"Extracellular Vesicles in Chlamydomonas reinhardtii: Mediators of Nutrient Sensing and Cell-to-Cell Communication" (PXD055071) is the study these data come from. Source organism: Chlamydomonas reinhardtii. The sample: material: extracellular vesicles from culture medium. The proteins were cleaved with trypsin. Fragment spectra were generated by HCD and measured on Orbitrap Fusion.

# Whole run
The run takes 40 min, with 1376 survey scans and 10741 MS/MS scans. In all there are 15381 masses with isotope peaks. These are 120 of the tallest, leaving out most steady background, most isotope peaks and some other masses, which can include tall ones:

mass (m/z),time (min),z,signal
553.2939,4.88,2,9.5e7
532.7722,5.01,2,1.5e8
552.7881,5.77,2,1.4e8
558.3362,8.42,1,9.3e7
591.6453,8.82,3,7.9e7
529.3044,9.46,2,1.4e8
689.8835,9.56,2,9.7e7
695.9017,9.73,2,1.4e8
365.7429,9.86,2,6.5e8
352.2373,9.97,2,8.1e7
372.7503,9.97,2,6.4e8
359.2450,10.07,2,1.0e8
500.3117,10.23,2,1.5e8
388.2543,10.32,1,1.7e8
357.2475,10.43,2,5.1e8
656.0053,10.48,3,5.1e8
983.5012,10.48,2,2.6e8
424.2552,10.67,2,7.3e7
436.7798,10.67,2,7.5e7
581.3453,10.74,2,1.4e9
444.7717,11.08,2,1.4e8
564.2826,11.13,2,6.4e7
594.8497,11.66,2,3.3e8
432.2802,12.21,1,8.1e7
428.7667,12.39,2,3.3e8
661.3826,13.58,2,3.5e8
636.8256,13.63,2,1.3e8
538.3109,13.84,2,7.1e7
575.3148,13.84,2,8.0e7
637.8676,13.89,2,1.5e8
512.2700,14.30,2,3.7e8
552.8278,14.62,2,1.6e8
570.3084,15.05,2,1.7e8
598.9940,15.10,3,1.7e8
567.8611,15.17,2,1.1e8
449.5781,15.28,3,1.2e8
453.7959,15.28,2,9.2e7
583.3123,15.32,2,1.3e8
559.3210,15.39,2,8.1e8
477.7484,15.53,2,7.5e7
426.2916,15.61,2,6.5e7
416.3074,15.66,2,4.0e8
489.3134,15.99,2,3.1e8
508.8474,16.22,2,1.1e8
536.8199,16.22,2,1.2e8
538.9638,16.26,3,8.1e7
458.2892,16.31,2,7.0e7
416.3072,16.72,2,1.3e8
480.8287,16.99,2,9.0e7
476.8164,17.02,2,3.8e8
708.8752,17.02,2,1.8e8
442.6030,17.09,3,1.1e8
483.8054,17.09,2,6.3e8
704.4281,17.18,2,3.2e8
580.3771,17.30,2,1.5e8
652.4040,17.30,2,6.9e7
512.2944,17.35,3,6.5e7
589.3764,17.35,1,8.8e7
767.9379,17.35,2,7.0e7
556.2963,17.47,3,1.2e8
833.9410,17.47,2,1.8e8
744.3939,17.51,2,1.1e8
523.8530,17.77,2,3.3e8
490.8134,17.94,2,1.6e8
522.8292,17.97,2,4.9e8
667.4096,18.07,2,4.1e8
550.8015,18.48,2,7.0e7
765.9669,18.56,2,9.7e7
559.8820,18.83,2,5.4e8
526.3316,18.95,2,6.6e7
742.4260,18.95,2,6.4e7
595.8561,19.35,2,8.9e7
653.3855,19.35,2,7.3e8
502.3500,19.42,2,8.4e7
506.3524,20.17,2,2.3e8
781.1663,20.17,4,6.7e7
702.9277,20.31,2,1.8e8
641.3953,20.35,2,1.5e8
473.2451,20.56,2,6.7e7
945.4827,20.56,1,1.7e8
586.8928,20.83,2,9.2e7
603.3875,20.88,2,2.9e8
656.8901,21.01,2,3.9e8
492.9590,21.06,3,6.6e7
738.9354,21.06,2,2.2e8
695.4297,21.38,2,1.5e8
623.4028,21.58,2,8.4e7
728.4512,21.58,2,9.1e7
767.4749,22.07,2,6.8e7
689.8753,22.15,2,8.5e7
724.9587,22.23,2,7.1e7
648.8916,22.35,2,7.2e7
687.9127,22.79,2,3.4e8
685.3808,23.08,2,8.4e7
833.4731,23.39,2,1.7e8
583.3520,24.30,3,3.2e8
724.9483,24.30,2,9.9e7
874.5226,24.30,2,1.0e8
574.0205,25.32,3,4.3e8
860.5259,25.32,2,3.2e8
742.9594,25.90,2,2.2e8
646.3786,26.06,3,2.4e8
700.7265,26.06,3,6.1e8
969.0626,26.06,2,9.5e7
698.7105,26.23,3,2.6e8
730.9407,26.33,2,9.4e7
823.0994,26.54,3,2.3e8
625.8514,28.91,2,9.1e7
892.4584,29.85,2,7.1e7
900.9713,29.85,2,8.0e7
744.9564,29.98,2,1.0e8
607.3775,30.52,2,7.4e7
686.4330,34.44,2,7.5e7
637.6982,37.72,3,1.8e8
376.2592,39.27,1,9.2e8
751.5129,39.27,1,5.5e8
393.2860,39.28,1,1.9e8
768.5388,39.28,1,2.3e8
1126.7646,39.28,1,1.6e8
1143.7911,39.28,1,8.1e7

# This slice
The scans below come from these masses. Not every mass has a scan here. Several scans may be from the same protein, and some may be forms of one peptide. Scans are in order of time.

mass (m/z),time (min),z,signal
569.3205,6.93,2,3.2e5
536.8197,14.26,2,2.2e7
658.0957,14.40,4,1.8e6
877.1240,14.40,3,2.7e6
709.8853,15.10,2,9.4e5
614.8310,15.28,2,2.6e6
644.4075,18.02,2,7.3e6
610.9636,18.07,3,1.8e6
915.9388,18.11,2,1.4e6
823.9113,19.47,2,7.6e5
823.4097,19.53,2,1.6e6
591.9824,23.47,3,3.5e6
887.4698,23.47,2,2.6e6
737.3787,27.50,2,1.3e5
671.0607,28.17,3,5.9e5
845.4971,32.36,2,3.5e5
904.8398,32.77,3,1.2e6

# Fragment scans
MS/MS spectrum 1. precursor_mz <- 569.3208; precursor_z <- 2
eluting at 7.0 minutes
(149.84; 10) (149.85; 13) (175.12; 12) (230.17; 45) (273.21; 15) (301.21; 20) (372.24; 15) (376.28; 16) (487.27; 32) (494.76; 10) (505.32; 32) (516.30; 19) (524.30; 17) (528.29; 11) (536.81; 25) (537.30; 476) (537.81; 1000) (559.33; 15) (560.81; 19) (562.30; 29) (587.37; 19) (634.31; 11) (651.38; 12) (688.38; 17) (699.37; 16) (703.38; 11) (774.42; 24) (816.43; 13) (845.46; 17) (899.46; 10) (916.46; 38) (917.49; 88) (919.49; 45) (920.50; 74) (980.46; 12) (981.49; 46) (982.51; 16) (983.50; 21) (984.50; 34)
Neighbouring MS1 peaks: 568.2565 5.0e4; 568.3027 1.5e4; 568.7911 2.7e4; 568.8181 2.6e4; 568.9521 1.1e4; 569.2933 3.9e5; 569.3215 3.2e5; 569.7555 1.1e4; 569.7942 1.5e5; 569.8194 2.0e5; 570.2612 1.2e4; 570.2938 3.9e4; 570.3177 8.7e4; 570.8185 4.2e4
Candidate: not identified

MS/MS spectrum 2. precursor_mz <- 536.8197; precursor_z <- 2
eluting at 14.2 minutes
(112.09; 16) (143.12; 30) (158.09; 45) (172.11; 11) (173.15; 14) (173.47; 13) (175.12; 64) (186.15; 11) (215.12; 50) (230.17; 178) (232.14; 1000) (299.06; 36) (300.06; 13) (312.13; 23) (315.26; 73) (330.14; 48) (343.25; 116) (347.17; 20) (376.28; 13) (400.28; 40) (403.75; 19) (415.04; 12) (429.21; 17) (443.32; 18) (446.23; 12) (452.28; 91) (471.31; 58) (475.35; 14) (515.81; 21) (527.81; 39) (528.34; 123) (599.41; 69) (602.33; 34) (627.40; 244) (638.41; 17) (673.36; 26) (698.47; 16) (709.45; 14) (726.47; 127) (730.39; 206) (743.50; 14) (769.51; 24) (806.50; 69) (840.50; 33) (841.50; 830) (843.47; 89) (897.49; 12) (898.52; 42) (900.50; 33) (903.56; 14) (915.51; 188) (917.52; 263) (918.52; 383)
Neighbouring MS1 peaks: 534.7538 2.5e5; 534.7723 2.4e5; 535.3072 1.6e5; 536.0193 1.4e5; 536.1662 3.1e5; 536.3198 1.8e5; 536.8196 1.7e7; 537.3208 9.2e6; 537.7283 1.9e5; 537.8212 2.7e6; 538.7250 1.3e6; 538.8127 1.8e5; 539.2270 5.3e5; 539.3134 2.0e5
Candidate: [TMT6plex]-LGAGVVDGR (0.99)
Ions assigned:
- 232.14: y2
- 841.50: b7
- 627.40: b5
- 730.39: y8
- 230.17: intact tag
- 726.47: b6
- 528.34: b4
- 343.25: b1
- 315.26: a1
- 599.41: a5
- 175.12: y1
- 471.31: b3
- 215.12: y2-17
- 330.14: y3-17
- 158.09: y1-17
- 898.52: b8
- 400.28: b2
- 527.81: parent-18^2
- 602.33: y6
- 673.36: y7
- 347.17: y3
- 443.32: a3
- 429.21: y4-17
- 112.09: Imm-R-17
- 698.47: a6
- 446.23: y4

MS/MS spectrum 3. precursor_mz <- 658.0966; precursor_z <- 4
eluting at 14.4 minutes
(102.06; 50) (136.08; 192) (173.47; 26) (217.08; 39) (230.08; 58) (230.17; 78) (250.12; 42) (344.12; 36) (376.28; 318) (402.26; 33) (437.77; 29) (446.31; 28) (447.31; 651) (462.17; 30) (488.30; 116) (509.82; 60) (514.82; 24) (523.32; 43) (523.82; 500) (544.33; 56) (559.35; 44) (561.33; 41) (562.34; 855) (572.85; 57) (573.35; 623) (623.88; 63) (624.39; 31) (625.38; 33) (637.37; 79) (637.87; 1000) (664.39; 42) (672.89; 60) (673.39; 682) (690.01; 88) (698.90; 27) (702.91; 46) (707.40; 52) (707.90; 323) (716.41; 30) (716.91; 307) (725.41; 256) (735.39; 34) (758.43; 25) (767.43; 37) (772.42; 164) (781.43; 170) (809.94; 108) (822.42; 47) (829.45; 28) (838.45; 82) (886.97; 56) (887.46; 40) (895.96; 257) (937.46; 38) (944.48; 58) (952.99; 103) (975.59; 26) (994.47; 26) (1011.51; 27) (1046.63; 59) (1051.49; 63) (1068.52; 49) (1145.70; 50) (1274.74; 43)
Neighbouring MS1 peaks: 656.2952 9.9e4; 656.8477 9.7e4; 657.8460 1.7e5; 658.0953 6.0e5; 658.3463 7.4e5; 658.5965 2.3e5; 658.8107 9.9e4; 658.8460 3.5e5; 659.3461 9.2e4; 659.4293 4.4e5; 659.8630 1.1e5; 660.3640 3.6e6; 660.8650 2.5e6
Candidate: [TMT6plex]-K[TMT6plex]SEATAVEASEGGDNYDAK[TMT6plex] (0.99)
Ions assigned:
- 637.87: b8^2
- 562.34: y3
- 673.39: b9^2
- 447.31: y2
- 573.35: b7^2
- 523.82: b6^2
- 707.90: b10-18^2
- 376.28: y1
- 716.91: b10^2
- 895.96: b14^2
- 725.41: y4
- 136.08: Imm-Y
- 781.43: b11^2
- 772.42: b11-18^2
- 488.30: b5^2
- 809.94: b12^2
- 952.99: b15^2
- 838.45: b13^2
- 230.17: intact tag
- 1051.49: y8-17
- 1046.63: b6
- 230.08: int(DN)
- 944.48: b15-17^2
- 886.97: b14-18^2
- 544.33: y3-18
- 1145.70: b7
- 102.06: Imm-E
- 1068.52: y8
- 822.42: y5-17
- 1274.74: b8
- 664.39: b9-18^2
- 887.46: b14-17^2
- 217.08: int(SE)
- 937.46: y6-17
- 344.12: int(GGDN)
- 402.26: b3^2
- 437.77: b4^2
- 829.45: b13-18^2
- 1011.51: y7
- 975.59: b5
- 994.47: y7-17
- 514.82: b6-18^2

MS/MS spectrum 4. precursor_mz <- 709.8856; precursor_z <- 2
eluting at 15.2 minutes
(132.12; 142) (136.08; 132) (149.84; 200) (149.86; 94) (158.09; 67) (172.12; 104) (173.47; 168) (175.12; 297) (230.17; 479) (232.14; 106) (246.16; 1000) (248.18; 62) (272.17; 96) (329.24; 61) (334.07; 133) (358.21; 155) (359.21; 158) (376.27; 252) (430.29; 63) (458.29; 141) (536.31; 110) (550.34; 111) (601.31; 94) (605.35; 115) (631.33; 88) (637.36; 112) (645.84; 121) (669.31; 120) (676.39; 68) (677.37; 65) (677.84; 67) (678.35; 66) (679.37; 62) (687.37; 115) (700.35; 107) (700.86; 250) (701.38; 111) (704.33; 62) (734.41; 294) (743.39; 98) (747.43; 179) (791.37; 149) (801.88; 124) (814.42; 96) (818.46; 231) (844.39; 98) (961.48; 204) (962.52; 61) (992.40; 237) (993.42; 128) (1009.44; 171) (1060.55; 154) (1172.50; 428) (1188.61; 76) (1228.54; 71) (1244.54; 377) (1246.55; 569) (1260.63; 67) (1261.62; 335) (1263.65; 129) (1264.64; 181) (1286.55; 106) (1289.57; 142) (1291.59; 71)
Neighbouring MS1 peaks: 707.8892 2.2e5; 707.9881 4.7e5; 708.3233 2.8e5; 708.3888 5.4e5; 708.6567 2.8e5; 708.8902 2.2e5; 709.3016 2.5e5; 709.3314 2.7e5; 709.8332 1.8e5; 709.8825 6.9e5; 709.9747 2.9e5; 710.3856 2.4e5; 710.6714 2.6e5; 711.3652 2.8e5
Candidate: [TMT6plex]-EVFAAAPGGGASR (0.90)
Ions assigned:
- 230.17: intact tag
- 175.12: y1
- 818.46: b6
- 961.48: y11
- 747.43: b5
- 359.21: b1
- 1060.55: y12
- 458.29: b2
- 605.35: b3
- 743.39: y9
- 814.42: y10
- 601.31: y7
- 676.39: b4
- 158.09: y1-17
- 430.29: a2

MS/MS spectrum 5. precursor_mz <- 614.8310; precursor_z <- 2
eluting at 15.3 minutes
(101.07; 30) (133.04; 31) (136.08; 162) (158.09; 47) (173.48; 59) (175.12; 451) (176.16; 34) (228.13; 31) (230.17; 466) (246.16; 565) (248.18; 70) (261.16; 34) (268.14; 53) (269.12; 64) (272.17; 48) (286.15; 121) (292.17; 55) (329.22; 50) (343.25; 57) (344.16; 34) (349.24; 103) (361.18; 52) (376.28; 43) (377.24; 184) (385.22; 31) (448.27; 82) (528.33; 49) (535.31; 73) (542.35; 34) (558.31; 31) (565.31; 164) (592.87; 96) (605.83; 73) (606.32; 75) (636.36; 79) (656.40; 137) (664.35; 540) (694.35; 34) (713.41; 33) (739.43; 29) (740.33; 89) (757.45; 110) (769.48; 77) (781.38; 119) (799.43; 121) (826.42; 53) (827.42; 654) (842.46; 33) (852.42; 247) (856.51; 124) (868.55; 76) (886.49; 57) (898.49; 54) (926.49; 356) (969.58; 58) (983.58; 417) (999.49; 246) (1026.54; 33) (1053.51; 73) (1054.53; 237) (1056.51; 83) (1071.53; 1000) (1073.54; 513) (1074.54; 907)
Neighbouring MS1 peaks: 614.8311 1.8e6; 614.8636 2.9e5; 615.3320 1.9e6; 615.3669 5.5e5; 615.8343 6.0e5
Candidate: [TMT6plex]-FASEYVQR (0.99)
Ions assigned:
- 827.42: b5
- 664.35: b4
- 230.17: intact tag
- 175.12: y1
- 926.49: b6
- 852.42: y7
- 1054.53: b7
- 377.24: b1
- 565.31: y4
- 136.08: Imm-Y
- 286.15: y2-17
- 781.38: y6
- 349.24: a1
- 448.27: b2
- 606.32: parent-17^2
- 605.83: parent-18^2
- 535.31: b3
- 898.49: a6
- 158.09: y1-17
- 694.35: y5
- 1026.54: a7
- 385.22: y3-17
- 101.07: Imm-Q

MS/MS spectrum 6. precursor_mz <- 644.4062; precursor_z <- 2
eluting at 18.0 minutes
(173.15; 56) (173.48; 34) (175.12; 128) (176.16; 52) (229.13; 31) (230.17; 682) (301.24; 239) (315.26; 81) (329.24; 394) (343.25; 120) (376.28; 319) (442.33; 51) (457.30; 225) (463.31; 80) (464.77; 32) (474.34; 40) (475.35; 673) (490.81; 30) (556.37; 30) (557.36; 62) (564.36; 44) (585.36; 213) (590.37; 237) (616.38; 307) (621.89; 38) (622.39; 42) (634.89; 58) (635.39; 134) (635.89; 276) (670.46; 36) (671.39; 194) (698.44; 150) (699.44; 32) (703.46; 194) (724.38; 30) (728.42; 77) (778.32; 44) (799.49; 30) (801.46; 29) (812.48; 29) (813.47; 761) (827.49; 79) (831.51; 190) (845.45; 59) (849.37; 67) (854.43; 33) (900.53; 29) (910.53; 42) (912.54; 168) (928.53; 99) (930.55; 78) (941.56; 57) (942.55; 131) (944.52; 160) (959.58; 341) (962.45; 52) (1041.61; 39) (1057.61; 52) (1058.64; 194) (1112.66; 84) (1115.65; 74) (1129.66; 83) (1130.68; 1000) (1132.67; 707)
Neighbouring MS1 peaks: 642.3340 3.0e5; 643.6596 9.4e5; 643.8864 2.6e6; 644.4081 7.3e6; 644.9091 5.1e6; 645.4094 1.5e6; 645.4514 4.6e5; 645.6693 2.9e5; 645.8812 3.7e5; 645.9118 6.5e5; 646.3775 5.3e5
Candidate: [TMT6plex]-VQQLDVK[TMT6plex] (0.99)
Ions assigned:
- 813.47: b5
- 230.17: intact tag
- 475.35: y2
- 329.24: b1
- 959.58: y6
- 376.28: y1
- 635.89: parent-17^2
- 301.24: a1
- 590.37: y3
- 457.30: b2
- 585.36: b3
- 703.46: y4
- 831.51: y5
- 912.54: b6
- 698.44: b4
- 942.55: y6-17
- 557.36: a3
- 941.56: y6-18

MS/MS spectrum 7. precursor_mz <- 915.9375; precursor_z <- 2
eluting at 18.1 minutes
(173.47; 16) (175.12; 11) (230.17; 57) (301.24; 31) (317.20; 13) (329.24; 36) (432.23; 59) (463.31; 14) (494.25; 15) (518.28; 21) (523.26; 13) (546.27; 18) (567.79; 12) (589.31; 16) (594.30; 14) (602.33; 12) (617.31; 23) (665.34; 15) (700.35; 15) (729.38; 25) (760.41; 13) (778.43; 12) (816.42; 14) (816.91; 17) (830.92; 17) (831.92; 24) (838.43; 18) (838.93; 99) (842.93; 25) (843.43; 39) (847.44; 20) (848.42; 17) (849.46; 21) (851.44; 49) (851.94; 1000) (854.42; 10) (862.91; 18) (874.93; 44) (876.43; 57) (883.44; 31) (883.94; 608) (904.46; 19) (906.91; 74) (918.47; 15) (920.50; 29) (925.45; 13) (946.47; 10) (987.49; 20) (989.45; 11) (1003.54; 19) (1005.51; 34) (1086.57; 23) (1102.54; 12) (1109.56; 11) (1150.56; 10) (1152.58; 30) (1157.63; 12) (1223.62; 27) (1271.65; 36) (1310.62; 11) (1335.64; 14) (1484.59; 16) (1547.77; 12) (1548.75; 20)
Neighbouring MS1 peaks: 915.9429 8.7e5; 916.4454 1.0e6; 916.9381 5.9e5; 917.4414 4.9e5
Candidate: [TMT6plex]-SDNAM[Oxidation]M[Oxidation]AALAAAGYGR (0.90)
Ions assigned:
- 883.94: parent-64^2
- 432.23: b2
- 230.17: intact tag
- 920.50: y10
- 617.31: b4
- 518.28: a3
- 849.46: y9
- 546.27: b3
- 589.31: a4
- 665.34: y7
- 700.35: b5-64
- 594.30: y6
- 317.20: b1
- 523.26: y5
- 778.43: y8
- 1102.54: b9-64
- 175.12: y1
- 1150.56: y12-64

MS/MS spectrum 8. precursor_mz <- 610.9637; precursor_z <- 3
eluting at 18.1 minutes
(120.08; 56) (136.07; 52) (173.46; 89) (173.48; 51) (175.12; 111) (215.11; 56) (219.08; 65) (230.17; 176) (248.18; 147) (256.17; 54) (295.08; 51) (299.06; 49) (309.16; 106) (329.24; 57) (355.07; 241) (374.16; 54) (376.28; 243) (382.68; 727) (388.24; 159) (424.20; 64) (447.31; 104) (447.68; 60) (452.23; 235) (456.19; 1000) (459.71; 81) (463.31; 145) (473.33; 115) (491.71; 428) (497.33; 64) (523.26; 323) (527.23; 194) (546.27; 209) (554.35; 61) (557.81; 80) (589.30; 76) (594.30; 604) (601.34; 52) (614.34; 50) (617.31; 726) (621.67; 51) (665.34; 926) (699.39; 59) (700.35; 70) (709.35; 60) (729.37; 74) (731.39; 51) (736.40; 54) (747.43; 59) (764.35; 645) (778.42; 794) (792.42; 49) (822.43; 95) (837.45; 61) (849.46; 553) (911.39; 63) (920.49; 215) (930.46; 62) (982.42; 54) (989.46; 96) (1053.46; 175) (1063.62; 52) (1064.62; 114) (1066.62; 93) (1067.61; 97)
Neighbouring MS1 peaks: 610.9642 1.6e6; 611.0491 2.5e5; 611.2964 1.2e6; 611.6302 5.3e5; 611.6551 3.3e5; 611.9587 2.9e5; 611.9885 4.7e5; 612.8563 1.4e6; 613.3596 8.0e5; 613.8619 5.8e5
The same neutral mass as scan 7, at another charge and at about the same time. Shared peaks include scan 7's b4, y1, y5, y6, y7, y8, y9 and y10.
Candidate: [TMT6plex]-SDNAM[Oxidation]M[Oxidation]AALAAAGYGR (0.99)
Ions assigned:
- 665.34: y7
- 778.42: y8
- 617.31: b4
- 764.35: b5
- 594.30: y6
- 849.46: y9
- 523.26: y5
- 452.23: y4
- 920.49: y10
- 546.27: b3
- 230.17: intact tag
- 1053.46: b8
- 175.12: y1
- 989.46: b8-64
- 219.08: int(AM[Oxidation])
- 911.39: b6
- 215.11: y2-17
- 256.17: int(AAL)
- 982.42: b7
- 136.07: Imm-Y
- 295.08: int(M[Oxidation]M[Oxidation])

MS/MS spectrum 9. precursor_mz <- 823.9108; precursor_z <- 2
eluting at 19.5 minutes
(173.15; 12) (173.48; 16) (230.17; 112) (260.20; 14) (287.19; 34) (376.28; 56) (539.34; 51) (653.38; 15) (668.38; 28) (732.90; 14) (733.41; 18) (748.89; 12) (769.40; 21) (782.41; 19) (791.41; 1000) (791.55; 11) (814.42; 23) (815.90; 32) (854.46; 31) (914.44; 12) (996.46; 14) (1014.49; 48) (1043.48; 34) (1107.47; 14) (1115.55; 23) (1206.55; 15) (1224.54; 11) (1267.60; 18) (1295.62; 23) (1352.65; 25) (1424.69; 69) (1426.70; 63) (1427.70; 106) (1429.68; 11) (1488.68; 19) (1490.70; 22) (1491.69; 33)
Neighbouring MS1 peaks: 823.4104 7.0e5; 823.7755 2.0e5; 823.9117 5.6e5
Candidate: [TMT6plex]-GPM[Oxidation]TC[Carbamidomethyl]WEYK[TMT6plex] isolated at M+1 (0.95)
Ions assigned:
- 791.41: parent-64^2
- 230.17: intact tag
- 376.28: y1
- 539.34: y2
- 1014.49: y5
- 287.19: b1
- 1043.48: b7-64
- 854.46: y4
- 668.38: y3
- 1295.62: y8-64
- 1115.55: y6
- 1206.55: b8-64
- 1107.47: b7
- 914.44: b6-64

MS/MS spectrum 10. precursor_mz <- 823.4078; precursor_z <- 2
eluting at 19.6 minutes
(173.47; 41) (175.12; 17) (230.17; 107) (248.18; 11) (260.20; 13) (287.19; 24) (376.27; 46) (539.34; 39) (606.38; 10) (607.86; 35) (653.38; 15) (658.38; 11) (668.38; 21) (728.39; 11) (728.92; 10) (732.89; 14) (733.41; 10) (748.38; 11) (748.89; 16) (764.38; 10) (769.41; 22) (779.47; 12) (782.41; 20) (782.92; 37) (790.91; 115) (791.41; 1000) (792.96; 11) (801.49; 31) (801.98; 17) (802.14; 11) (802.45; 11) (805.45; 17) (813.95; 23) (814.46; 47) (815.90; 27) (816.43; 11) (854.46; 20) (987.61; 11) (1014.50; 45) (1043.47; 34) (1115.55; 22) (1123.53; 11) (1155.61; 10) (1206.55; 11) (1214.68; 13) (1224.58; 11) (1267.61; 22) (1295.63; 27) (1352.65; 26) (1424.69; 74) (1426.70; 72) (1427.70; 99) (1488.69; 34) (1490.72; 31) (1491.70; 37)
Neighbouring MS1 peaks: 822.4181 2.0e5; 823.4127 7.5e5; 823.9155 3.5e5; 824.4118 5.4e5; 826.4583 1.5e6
Candidate: [TMT6plex]-GPM[Oxidation]TC[Carbamidomethyl]WEYK[TMT6plex] (0.90)
Ions assigned:
- 791.41: parent-64^2
- 230.17: intact tag
- 376.27: y1
- 1014.50: y5
- 539.34: y2
- 1295.63: y8-64
- 287.19: b1
- 1115.55: y6
- 668.38: y3
- 854.46: y4
- 1206.55: b8-64

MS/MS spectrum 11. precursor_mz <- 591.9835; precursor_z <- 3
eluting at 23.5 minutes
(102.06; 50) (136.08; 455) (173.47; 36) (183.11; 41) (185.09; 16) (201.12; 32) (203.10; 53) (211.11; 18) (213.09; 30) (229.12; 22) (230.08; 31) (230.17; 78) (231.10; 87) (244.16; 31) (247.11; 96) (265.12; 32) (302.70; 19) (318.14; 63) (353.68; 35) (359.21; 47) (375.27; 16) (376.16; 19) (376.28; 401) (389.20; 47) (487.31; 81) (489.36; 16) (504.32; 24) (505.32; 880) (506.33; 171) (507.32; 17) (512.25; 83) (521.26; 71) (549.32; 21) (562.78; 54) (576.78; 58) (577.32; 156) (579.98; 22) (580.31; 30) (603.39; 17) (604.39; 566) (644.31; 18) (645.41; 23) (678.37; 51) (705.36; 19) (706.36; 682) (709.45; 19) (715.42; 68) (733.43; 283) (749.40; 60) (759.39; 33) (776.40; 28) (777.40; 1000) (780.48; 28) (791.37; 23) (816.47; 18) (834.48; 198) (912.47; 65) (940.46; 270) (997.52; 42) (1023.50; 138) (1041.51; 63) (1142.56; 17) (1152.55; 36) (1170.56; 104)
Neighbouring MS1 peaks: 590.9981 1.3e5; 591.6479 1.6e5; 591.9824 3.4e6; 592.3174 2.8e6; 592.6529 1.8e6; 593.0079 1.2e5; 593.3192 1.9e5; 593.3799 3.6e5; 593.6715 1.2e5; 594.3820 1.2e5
Candidate: [TMT6plex]-EFAEAYTEVEK[TMT6plex] (0.99)
Ions assigned:
- 777.40: b5
- 505.32: y2
- 706.36: b4
- 604.39: y3
- 136.08: Imm-Y
- 376.28: y1
- 733.43: y4
- 940.46: b6
- 834.48: y5
- 577.32: b3
- 1023.50: b7-18
- 1170.56: b8
- 247.11: int(YT-18)
- 231.10: int(TE)
- 487.31: y2-18
- 230.17: intact tag
- 715.42: y4-18
- 912.47: a6
- 1041.51: b7
- 749.40: a5
- 203.10: int(TE-28)
- 678.37: a4
- 102.06: Imm-E
- 359.21: b1
- 1152.55: b8-18
- 759.39: b5-18
- 201.12: int(EV-28)
- 265.12: int(YT)
- 244.16: y2-18^2
- 213.09: int(TE-18)
- 229.12: int(EV)
- 549.32: a3
- 302.70: y3^2
- 211.11: int(EV-18)
- 816.47: y5-18
- 1142.56: a8

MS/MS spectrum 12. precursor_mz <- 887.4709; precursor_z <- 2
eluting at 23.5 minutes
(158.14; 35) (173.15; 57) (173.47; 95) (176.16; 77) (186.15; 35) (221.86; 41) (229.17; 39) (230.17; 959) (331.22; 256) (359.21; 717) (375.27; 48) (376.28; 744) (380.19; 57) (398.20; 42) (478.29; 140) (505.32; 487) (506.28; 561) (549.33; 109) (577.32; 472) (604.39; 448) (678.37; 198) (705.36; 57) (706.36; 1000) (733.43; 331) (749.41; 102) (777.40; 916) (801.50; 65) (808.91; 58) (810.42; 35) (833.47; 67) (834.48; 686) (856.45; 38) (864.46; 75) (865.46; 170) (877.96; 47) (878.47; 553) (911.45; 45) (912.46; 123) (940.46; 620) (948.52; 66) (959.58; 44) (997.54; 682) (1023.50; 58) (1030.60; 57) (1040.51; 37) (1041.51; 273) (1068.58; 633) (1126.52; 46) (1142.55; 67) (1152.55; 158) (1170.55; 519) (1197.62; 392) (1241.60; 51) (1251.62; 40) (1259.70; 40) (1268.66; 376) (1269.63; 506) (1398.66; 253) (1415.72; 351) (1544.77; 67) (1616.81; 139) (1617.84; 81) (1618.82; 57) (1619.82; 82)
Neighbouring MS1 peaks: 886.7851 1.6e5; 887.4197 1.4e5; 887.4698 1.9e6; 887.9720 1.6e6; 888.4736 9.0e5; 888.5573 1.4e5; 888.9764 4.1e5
Same neutral mass as scan 11, in a different charge state and at about the same time. Shared peaks include scan 11's b6, b7, b8, y1, y2, y3, y4 and y5.
Candidate: [TMT6plex]-EFAEAYTEVEK[TMT6plex] (0.99)
Ions assigned:
- 706.36: b4
- 230.17: intact tag
- 777.40: b5
- 376.28: y1
- 359.21: b1
- 834.48: y5
- 997.54: y6
- 1068.58: y7
- 940.46: b6
- 506.28: b2
- 878.47: parent-18^2
- 1170.55: b8
- 1269.63: b9
- 505.32: y2
- 577.32: b3
- 604.39: y3
- 1197.62: y8
- 1268.66: y9
- 1415.72: y10
- 733.43: y4
- 1041.51: b7
- 331.22: a1
- 1398.66: b10
- 678.37: a4
- 1152.55: b8-18
- 478.29: a2
- 912.46: a6
- 549.33: a3
- 749.41: a5
- 1142.55: a8
- 1023.50: b7-18

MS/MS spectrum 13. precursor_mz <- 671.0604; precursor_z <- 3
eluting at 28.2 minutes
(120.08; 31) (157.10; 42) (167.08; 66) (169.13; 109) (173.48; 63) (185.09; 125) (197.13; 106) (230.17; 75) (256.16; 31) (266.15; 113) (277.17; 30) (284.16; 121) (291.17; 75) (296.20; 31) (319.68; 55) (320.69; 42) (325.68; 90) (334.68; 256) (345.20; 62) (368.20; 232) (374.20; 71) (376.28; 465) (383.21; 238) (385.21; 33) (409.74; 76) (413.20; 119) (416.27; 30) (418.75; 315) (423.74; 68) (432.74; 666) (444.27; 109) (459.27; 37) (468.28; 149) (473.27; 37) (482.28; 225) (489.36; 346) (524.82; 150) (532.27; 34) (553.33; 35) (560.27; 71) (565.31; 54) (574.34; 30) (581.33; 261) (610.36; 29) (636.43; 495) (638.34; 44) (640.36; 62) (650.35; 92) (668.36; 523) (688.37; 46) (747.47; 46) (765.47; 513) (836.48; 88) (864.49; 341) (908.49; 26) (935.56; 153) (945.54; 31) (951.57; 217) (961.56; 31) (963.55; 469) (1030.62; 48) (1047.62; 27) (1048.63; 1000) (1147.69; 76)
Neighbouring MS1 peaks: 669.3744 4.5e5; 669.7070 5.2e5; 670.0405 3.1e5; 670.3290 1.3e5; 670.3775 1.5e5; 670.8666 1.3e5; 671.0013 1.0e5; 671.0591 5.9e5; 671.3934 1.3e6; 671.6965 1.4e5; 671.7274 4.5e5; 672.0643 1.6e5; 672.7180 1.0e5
Candidate: [TMT6plex]-DVHSPVVPSVEFIK[TMT6plex] (0.99)
Ions assigned:
- 1048.63: y7
- 432.74: b6^2
- 668.36: b4
- 765.47: y4
- 636.43: y3
- 963.55: b7
- 376.28: y1
- 489.36: y2
- 864.49: b6
- 581.33: b3
- 334.68: b4^2
- 383.21: b5^2
- 482.28: b7^2
- 951.57: y6
- 935.56: a7
- 524.82: y7^2
- 185.09: int(SP)
- 284.16: int(SPV)
- 413.20: int(PSVE)
- 266.15: int(SPV-18)
- 169.13: int(PV-28)
- 444.27: b2
- 197.13: int(PV)
- 650.35: b4-18
- 325.68: b4-18^2
- 836.48: a6
- 1147.69: y8
- 291.17: b3^2
- 230.17: intact tag
- 560.27: int(PSVEF)
- 374.20: b5-18^2
- 423.74: b6-18^2
- 167.08: int(SP-18)
- 640.36: a4
- 345.20: b1
- 565.31: b9-18^2
- 1030.62: y7-18
- 688.37: b11^2
- 157.10: int(SP-28)
- 473.27: b7-18^2
- 553.33: a3
- 945.54: b7-18
- 296.20: int(PVV)
- 120.08: Imm-F
- 416.27: a2

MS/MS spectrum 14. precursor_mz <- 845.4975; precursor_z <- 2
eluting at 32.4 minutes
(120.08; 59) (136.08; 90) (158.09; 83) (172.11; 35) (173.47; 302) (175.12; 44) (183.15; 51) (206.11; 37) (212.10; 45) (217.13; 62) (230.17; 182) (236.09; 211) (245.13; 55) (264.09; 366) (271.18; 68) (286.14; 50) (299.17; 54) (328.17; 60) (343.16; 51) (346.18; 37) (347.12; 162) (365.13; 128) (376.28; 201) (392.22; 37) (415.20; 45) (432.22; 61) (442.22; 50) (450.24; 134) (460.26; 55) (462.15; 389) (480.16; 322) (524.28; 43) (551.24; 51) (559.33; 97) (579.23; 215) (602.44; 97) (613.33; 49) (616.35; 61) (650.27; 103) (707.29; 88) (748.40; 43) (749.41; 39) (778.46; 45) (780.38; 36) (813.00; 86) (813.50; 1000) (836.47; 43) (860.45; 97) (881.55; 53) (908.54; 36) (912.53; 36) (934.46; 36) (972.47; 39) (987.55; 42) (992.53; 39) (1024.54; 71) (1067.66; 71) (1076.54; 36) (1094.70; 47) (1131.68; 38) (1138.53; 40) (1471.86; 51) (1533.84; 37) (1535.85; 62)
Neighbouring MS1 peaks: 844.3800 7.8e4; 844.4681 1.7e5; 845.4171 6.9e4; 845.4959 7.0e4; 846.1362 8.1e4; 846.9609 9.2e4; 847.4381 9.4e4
Candidate: [TMT6plex]-TEVGPLM[Oxidation]DLLK[TMT6plex] (0.90)
Ions assigned:
- 813.50: parent-64^2
- 376.28: y1
- 230.17: intact tag
- 559.33: b3
- 602.44: y3
- 616.35: b4
- 460.26: b2
- 1131.68: y8

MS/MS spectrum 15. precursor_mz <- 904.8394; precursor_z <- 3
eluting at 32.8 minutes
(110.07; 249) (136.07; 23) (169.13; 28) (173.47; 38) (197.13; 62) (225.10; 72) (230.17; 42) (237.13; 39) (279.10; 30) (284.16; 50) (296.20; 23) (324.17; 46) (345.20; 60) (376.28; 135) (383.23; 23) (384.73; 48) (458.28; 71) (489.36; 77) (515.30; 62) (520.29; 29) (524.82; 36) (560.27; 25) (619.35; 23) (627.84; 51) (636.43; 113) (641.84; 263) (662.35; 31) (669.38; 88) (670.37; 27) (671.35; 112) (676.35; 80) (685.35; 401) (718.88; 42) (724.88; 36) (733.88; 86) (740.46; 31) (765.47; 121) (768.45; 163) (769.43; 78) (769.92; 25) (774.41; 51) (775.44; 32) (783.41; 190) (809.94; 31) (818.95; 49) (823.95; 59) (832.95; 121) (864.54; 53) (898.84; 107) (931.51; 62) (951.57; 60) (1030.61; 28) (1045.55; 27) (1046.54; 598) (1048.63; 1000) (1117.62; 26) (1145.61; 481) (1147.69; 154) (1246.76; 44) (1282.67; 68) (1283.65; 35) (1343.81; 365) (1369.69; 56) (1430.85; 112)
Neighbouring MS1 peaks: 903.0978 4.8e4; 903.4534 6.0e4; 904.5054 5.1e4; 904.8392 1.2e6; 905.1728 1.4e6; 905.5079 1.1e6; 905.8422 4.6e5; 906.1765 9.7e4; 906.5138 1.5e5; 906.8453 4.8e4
Against scan 13, this peptide measures about 701.34 Da heavier. The peaks in common include scan 13's y1, y2, y3, y4, y6, y7, y7^2 and y8. Shifted by that mass, divided by the ion's charge: scan 13's b2 to 1145.61 (b9 here), b3 to 1282.67 (b10 here), b3^2 to 641.84 (b10^2 here), b4 to 1369.69 (b11 here), b4^2 to 685.35 (b11^2 here).
Candidate: [TMT6plex]-DIGPGVYDVHSPVVPSVEFIK[TMT6plex] (0.99)
Ions assigned:
- 1048.63: y7
- 1046.54: b8
- 1145.61: b9
- 685.35: b11^2
- 1343.81: y10
- 641.84: b10^2
- 110.07: Imm-H
- 783.41: b13^2
- 768.45: b6
- 1147.69: y8
- 376.28: y1
- 765.47: y4
- 832.95: b14^2
- 636.43: y3
- 1430.85: y11
- 898.84: parent-18^3
- 669.38: b5
- 733.88: b12^2
- 676.35: b11-18^2
- 489.36: y2
- 225.10: int(HS)
- 458.28: b2
- 1282.67: b10
- 197.13: int(PV)
- 931.51: b7
- 515.30: b3
- 951.57: y6
- 345.20: b1
- 823.95: b14-18^2
- 1369.69: b11
- 864.54: y5
- 774.41: b13-18^2
- 284.16: int(SPV)
- 324.17: int(VHS)
- 1246.76: y9
- 230.17: intact tag
- 237.13: int(VH)
- 724.88: b12-18^2
- 524.82: y7^2
- 279.10: int(YD)
- 1030.61: y7-18
- 169.13: int(PV-28)
- 1117.62: a9
- 560.27: int(PSVEF)
- 296.20: int(PVV)
- 136.07: Imm-Y
- 383.23: int(SPVV)

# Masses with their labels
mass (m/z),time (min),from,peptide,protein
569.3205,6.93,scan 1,no label,-
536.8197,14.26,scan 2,[TMT6plex]-LGAGVVDGR,5-methyltetrahydropteroyltriglutamate--homocysteine S-methyltransferase (A8JH37)
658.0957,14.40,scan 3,[TMT6plex]-K[TMT6plex]SEATAVEASEGGDNYDAK[TMT6plex],H/ACA ribonucleoprotein complex subunit 2 (A8JB67)
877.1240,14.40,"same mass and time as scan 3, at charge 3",[TMT6plex]-K[TMT6plex]SEATAVEASEGGDNYDAK[TMT6plex],H/ACA ribonucleoprotein complex subunit 2 (A8JB67)
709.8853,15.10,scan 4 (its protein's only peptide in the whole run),[TMT6plex]-EVFAAAPGGGASR,EGF-like domain-containing protein (A0A2K3D2B6) (rests on one peptide)
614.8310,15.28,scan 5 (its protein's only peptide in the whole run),[TMT6plex]-FASEYVQR,JmjC domain-containing protein (A0A2K3DXE4) (rests on one peptide)
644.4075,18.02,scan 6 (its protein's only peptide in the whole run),[TMT6plex]-VQQLDVK[TMT6plex],Band 7 domain-containing protein (A0A2K3CW89) (rests on one peptide)
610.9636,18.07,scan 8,[TMT6plex]-SDNAM[Oxidation]M[Oxidation]AALAAAGYGR,5-methyltetrahydropteroyltriglutamate--homocysteine S-methyltransferase (A8JH37)
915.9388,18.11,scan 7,[TMT6plex]-SDNAM[Oxidation]M[Oxidation]AALAAAGYGR,5-methyltetrahydropteroyltriglutamate--homocysteine S-methyltransferase (A8JH37)
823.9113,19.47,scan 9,[TMT6plex]-GPM[Oxidation]TC[Carbamidomethyl]WEYK[TMT6plex] isolated at M+1,5-methyltetrahydropteroyltriglutamate--homocysteine S-methyltransferase (A8JH37)
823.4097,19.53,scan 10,[TMT6plex]-GPM[Oxidation]TC[Carbamidomethyl]WEYK[TMT6plex],5-methyltetrahydropteroyltriglutamate--homocysteine S-methyltransferase (A8JH37)
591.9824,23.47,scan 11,[TMT6plex]-EFAEAYTEVEK[TMT6plex],H/ACA ribonucleoprotein complex subunit 2 (A8JB67)
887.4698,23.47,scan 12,[TMT6plex]-EFAEAYTEVEK[TMT6plex],H/ACA ribonucleoprotein complex subunit 2 (A8JB67)
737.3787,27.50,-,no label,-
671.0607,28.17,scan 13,[TMT6plex]-DVHSPVVPSVEFIK[TMT6plex],5-methyltetrahydropteroyltriglutamate--homocysteine S-methyltransferase (A8JH37)
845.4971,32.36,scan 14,[TMT6plex]-TEVGPLM[Oxidation]DLLK[TMT6plex],MHD2 domain-containing protein (A0A2K3D823)
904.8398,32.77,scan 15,[TMT6plex]-DIGPGVYDVHSPVVPSVEFIK[TMT6plex],5-methyltetrahydropteroyltriglutamate--homocysteine S-methyltransferase (A8JH37)

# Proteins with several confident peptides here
- Scans 2, 7, 8, 9, 10, 13 and 15: 5 peptides of 5-methyltetrahydropteroyltriglutamate--homocysteine S-methyltransferase (CHLRE_03g180750v5, A8JH37). These scans cover residues 296-304, 549-557 and 688-724 of its 815 residues.
- Scans 3, 11 and 12: 2 peptides of H/ACA ribonucleoprotein complex subunit 2 (CHLRE_16g690500v5, A8JB67). These scans cover residues 6-24 and 143-153 of its 162 residues.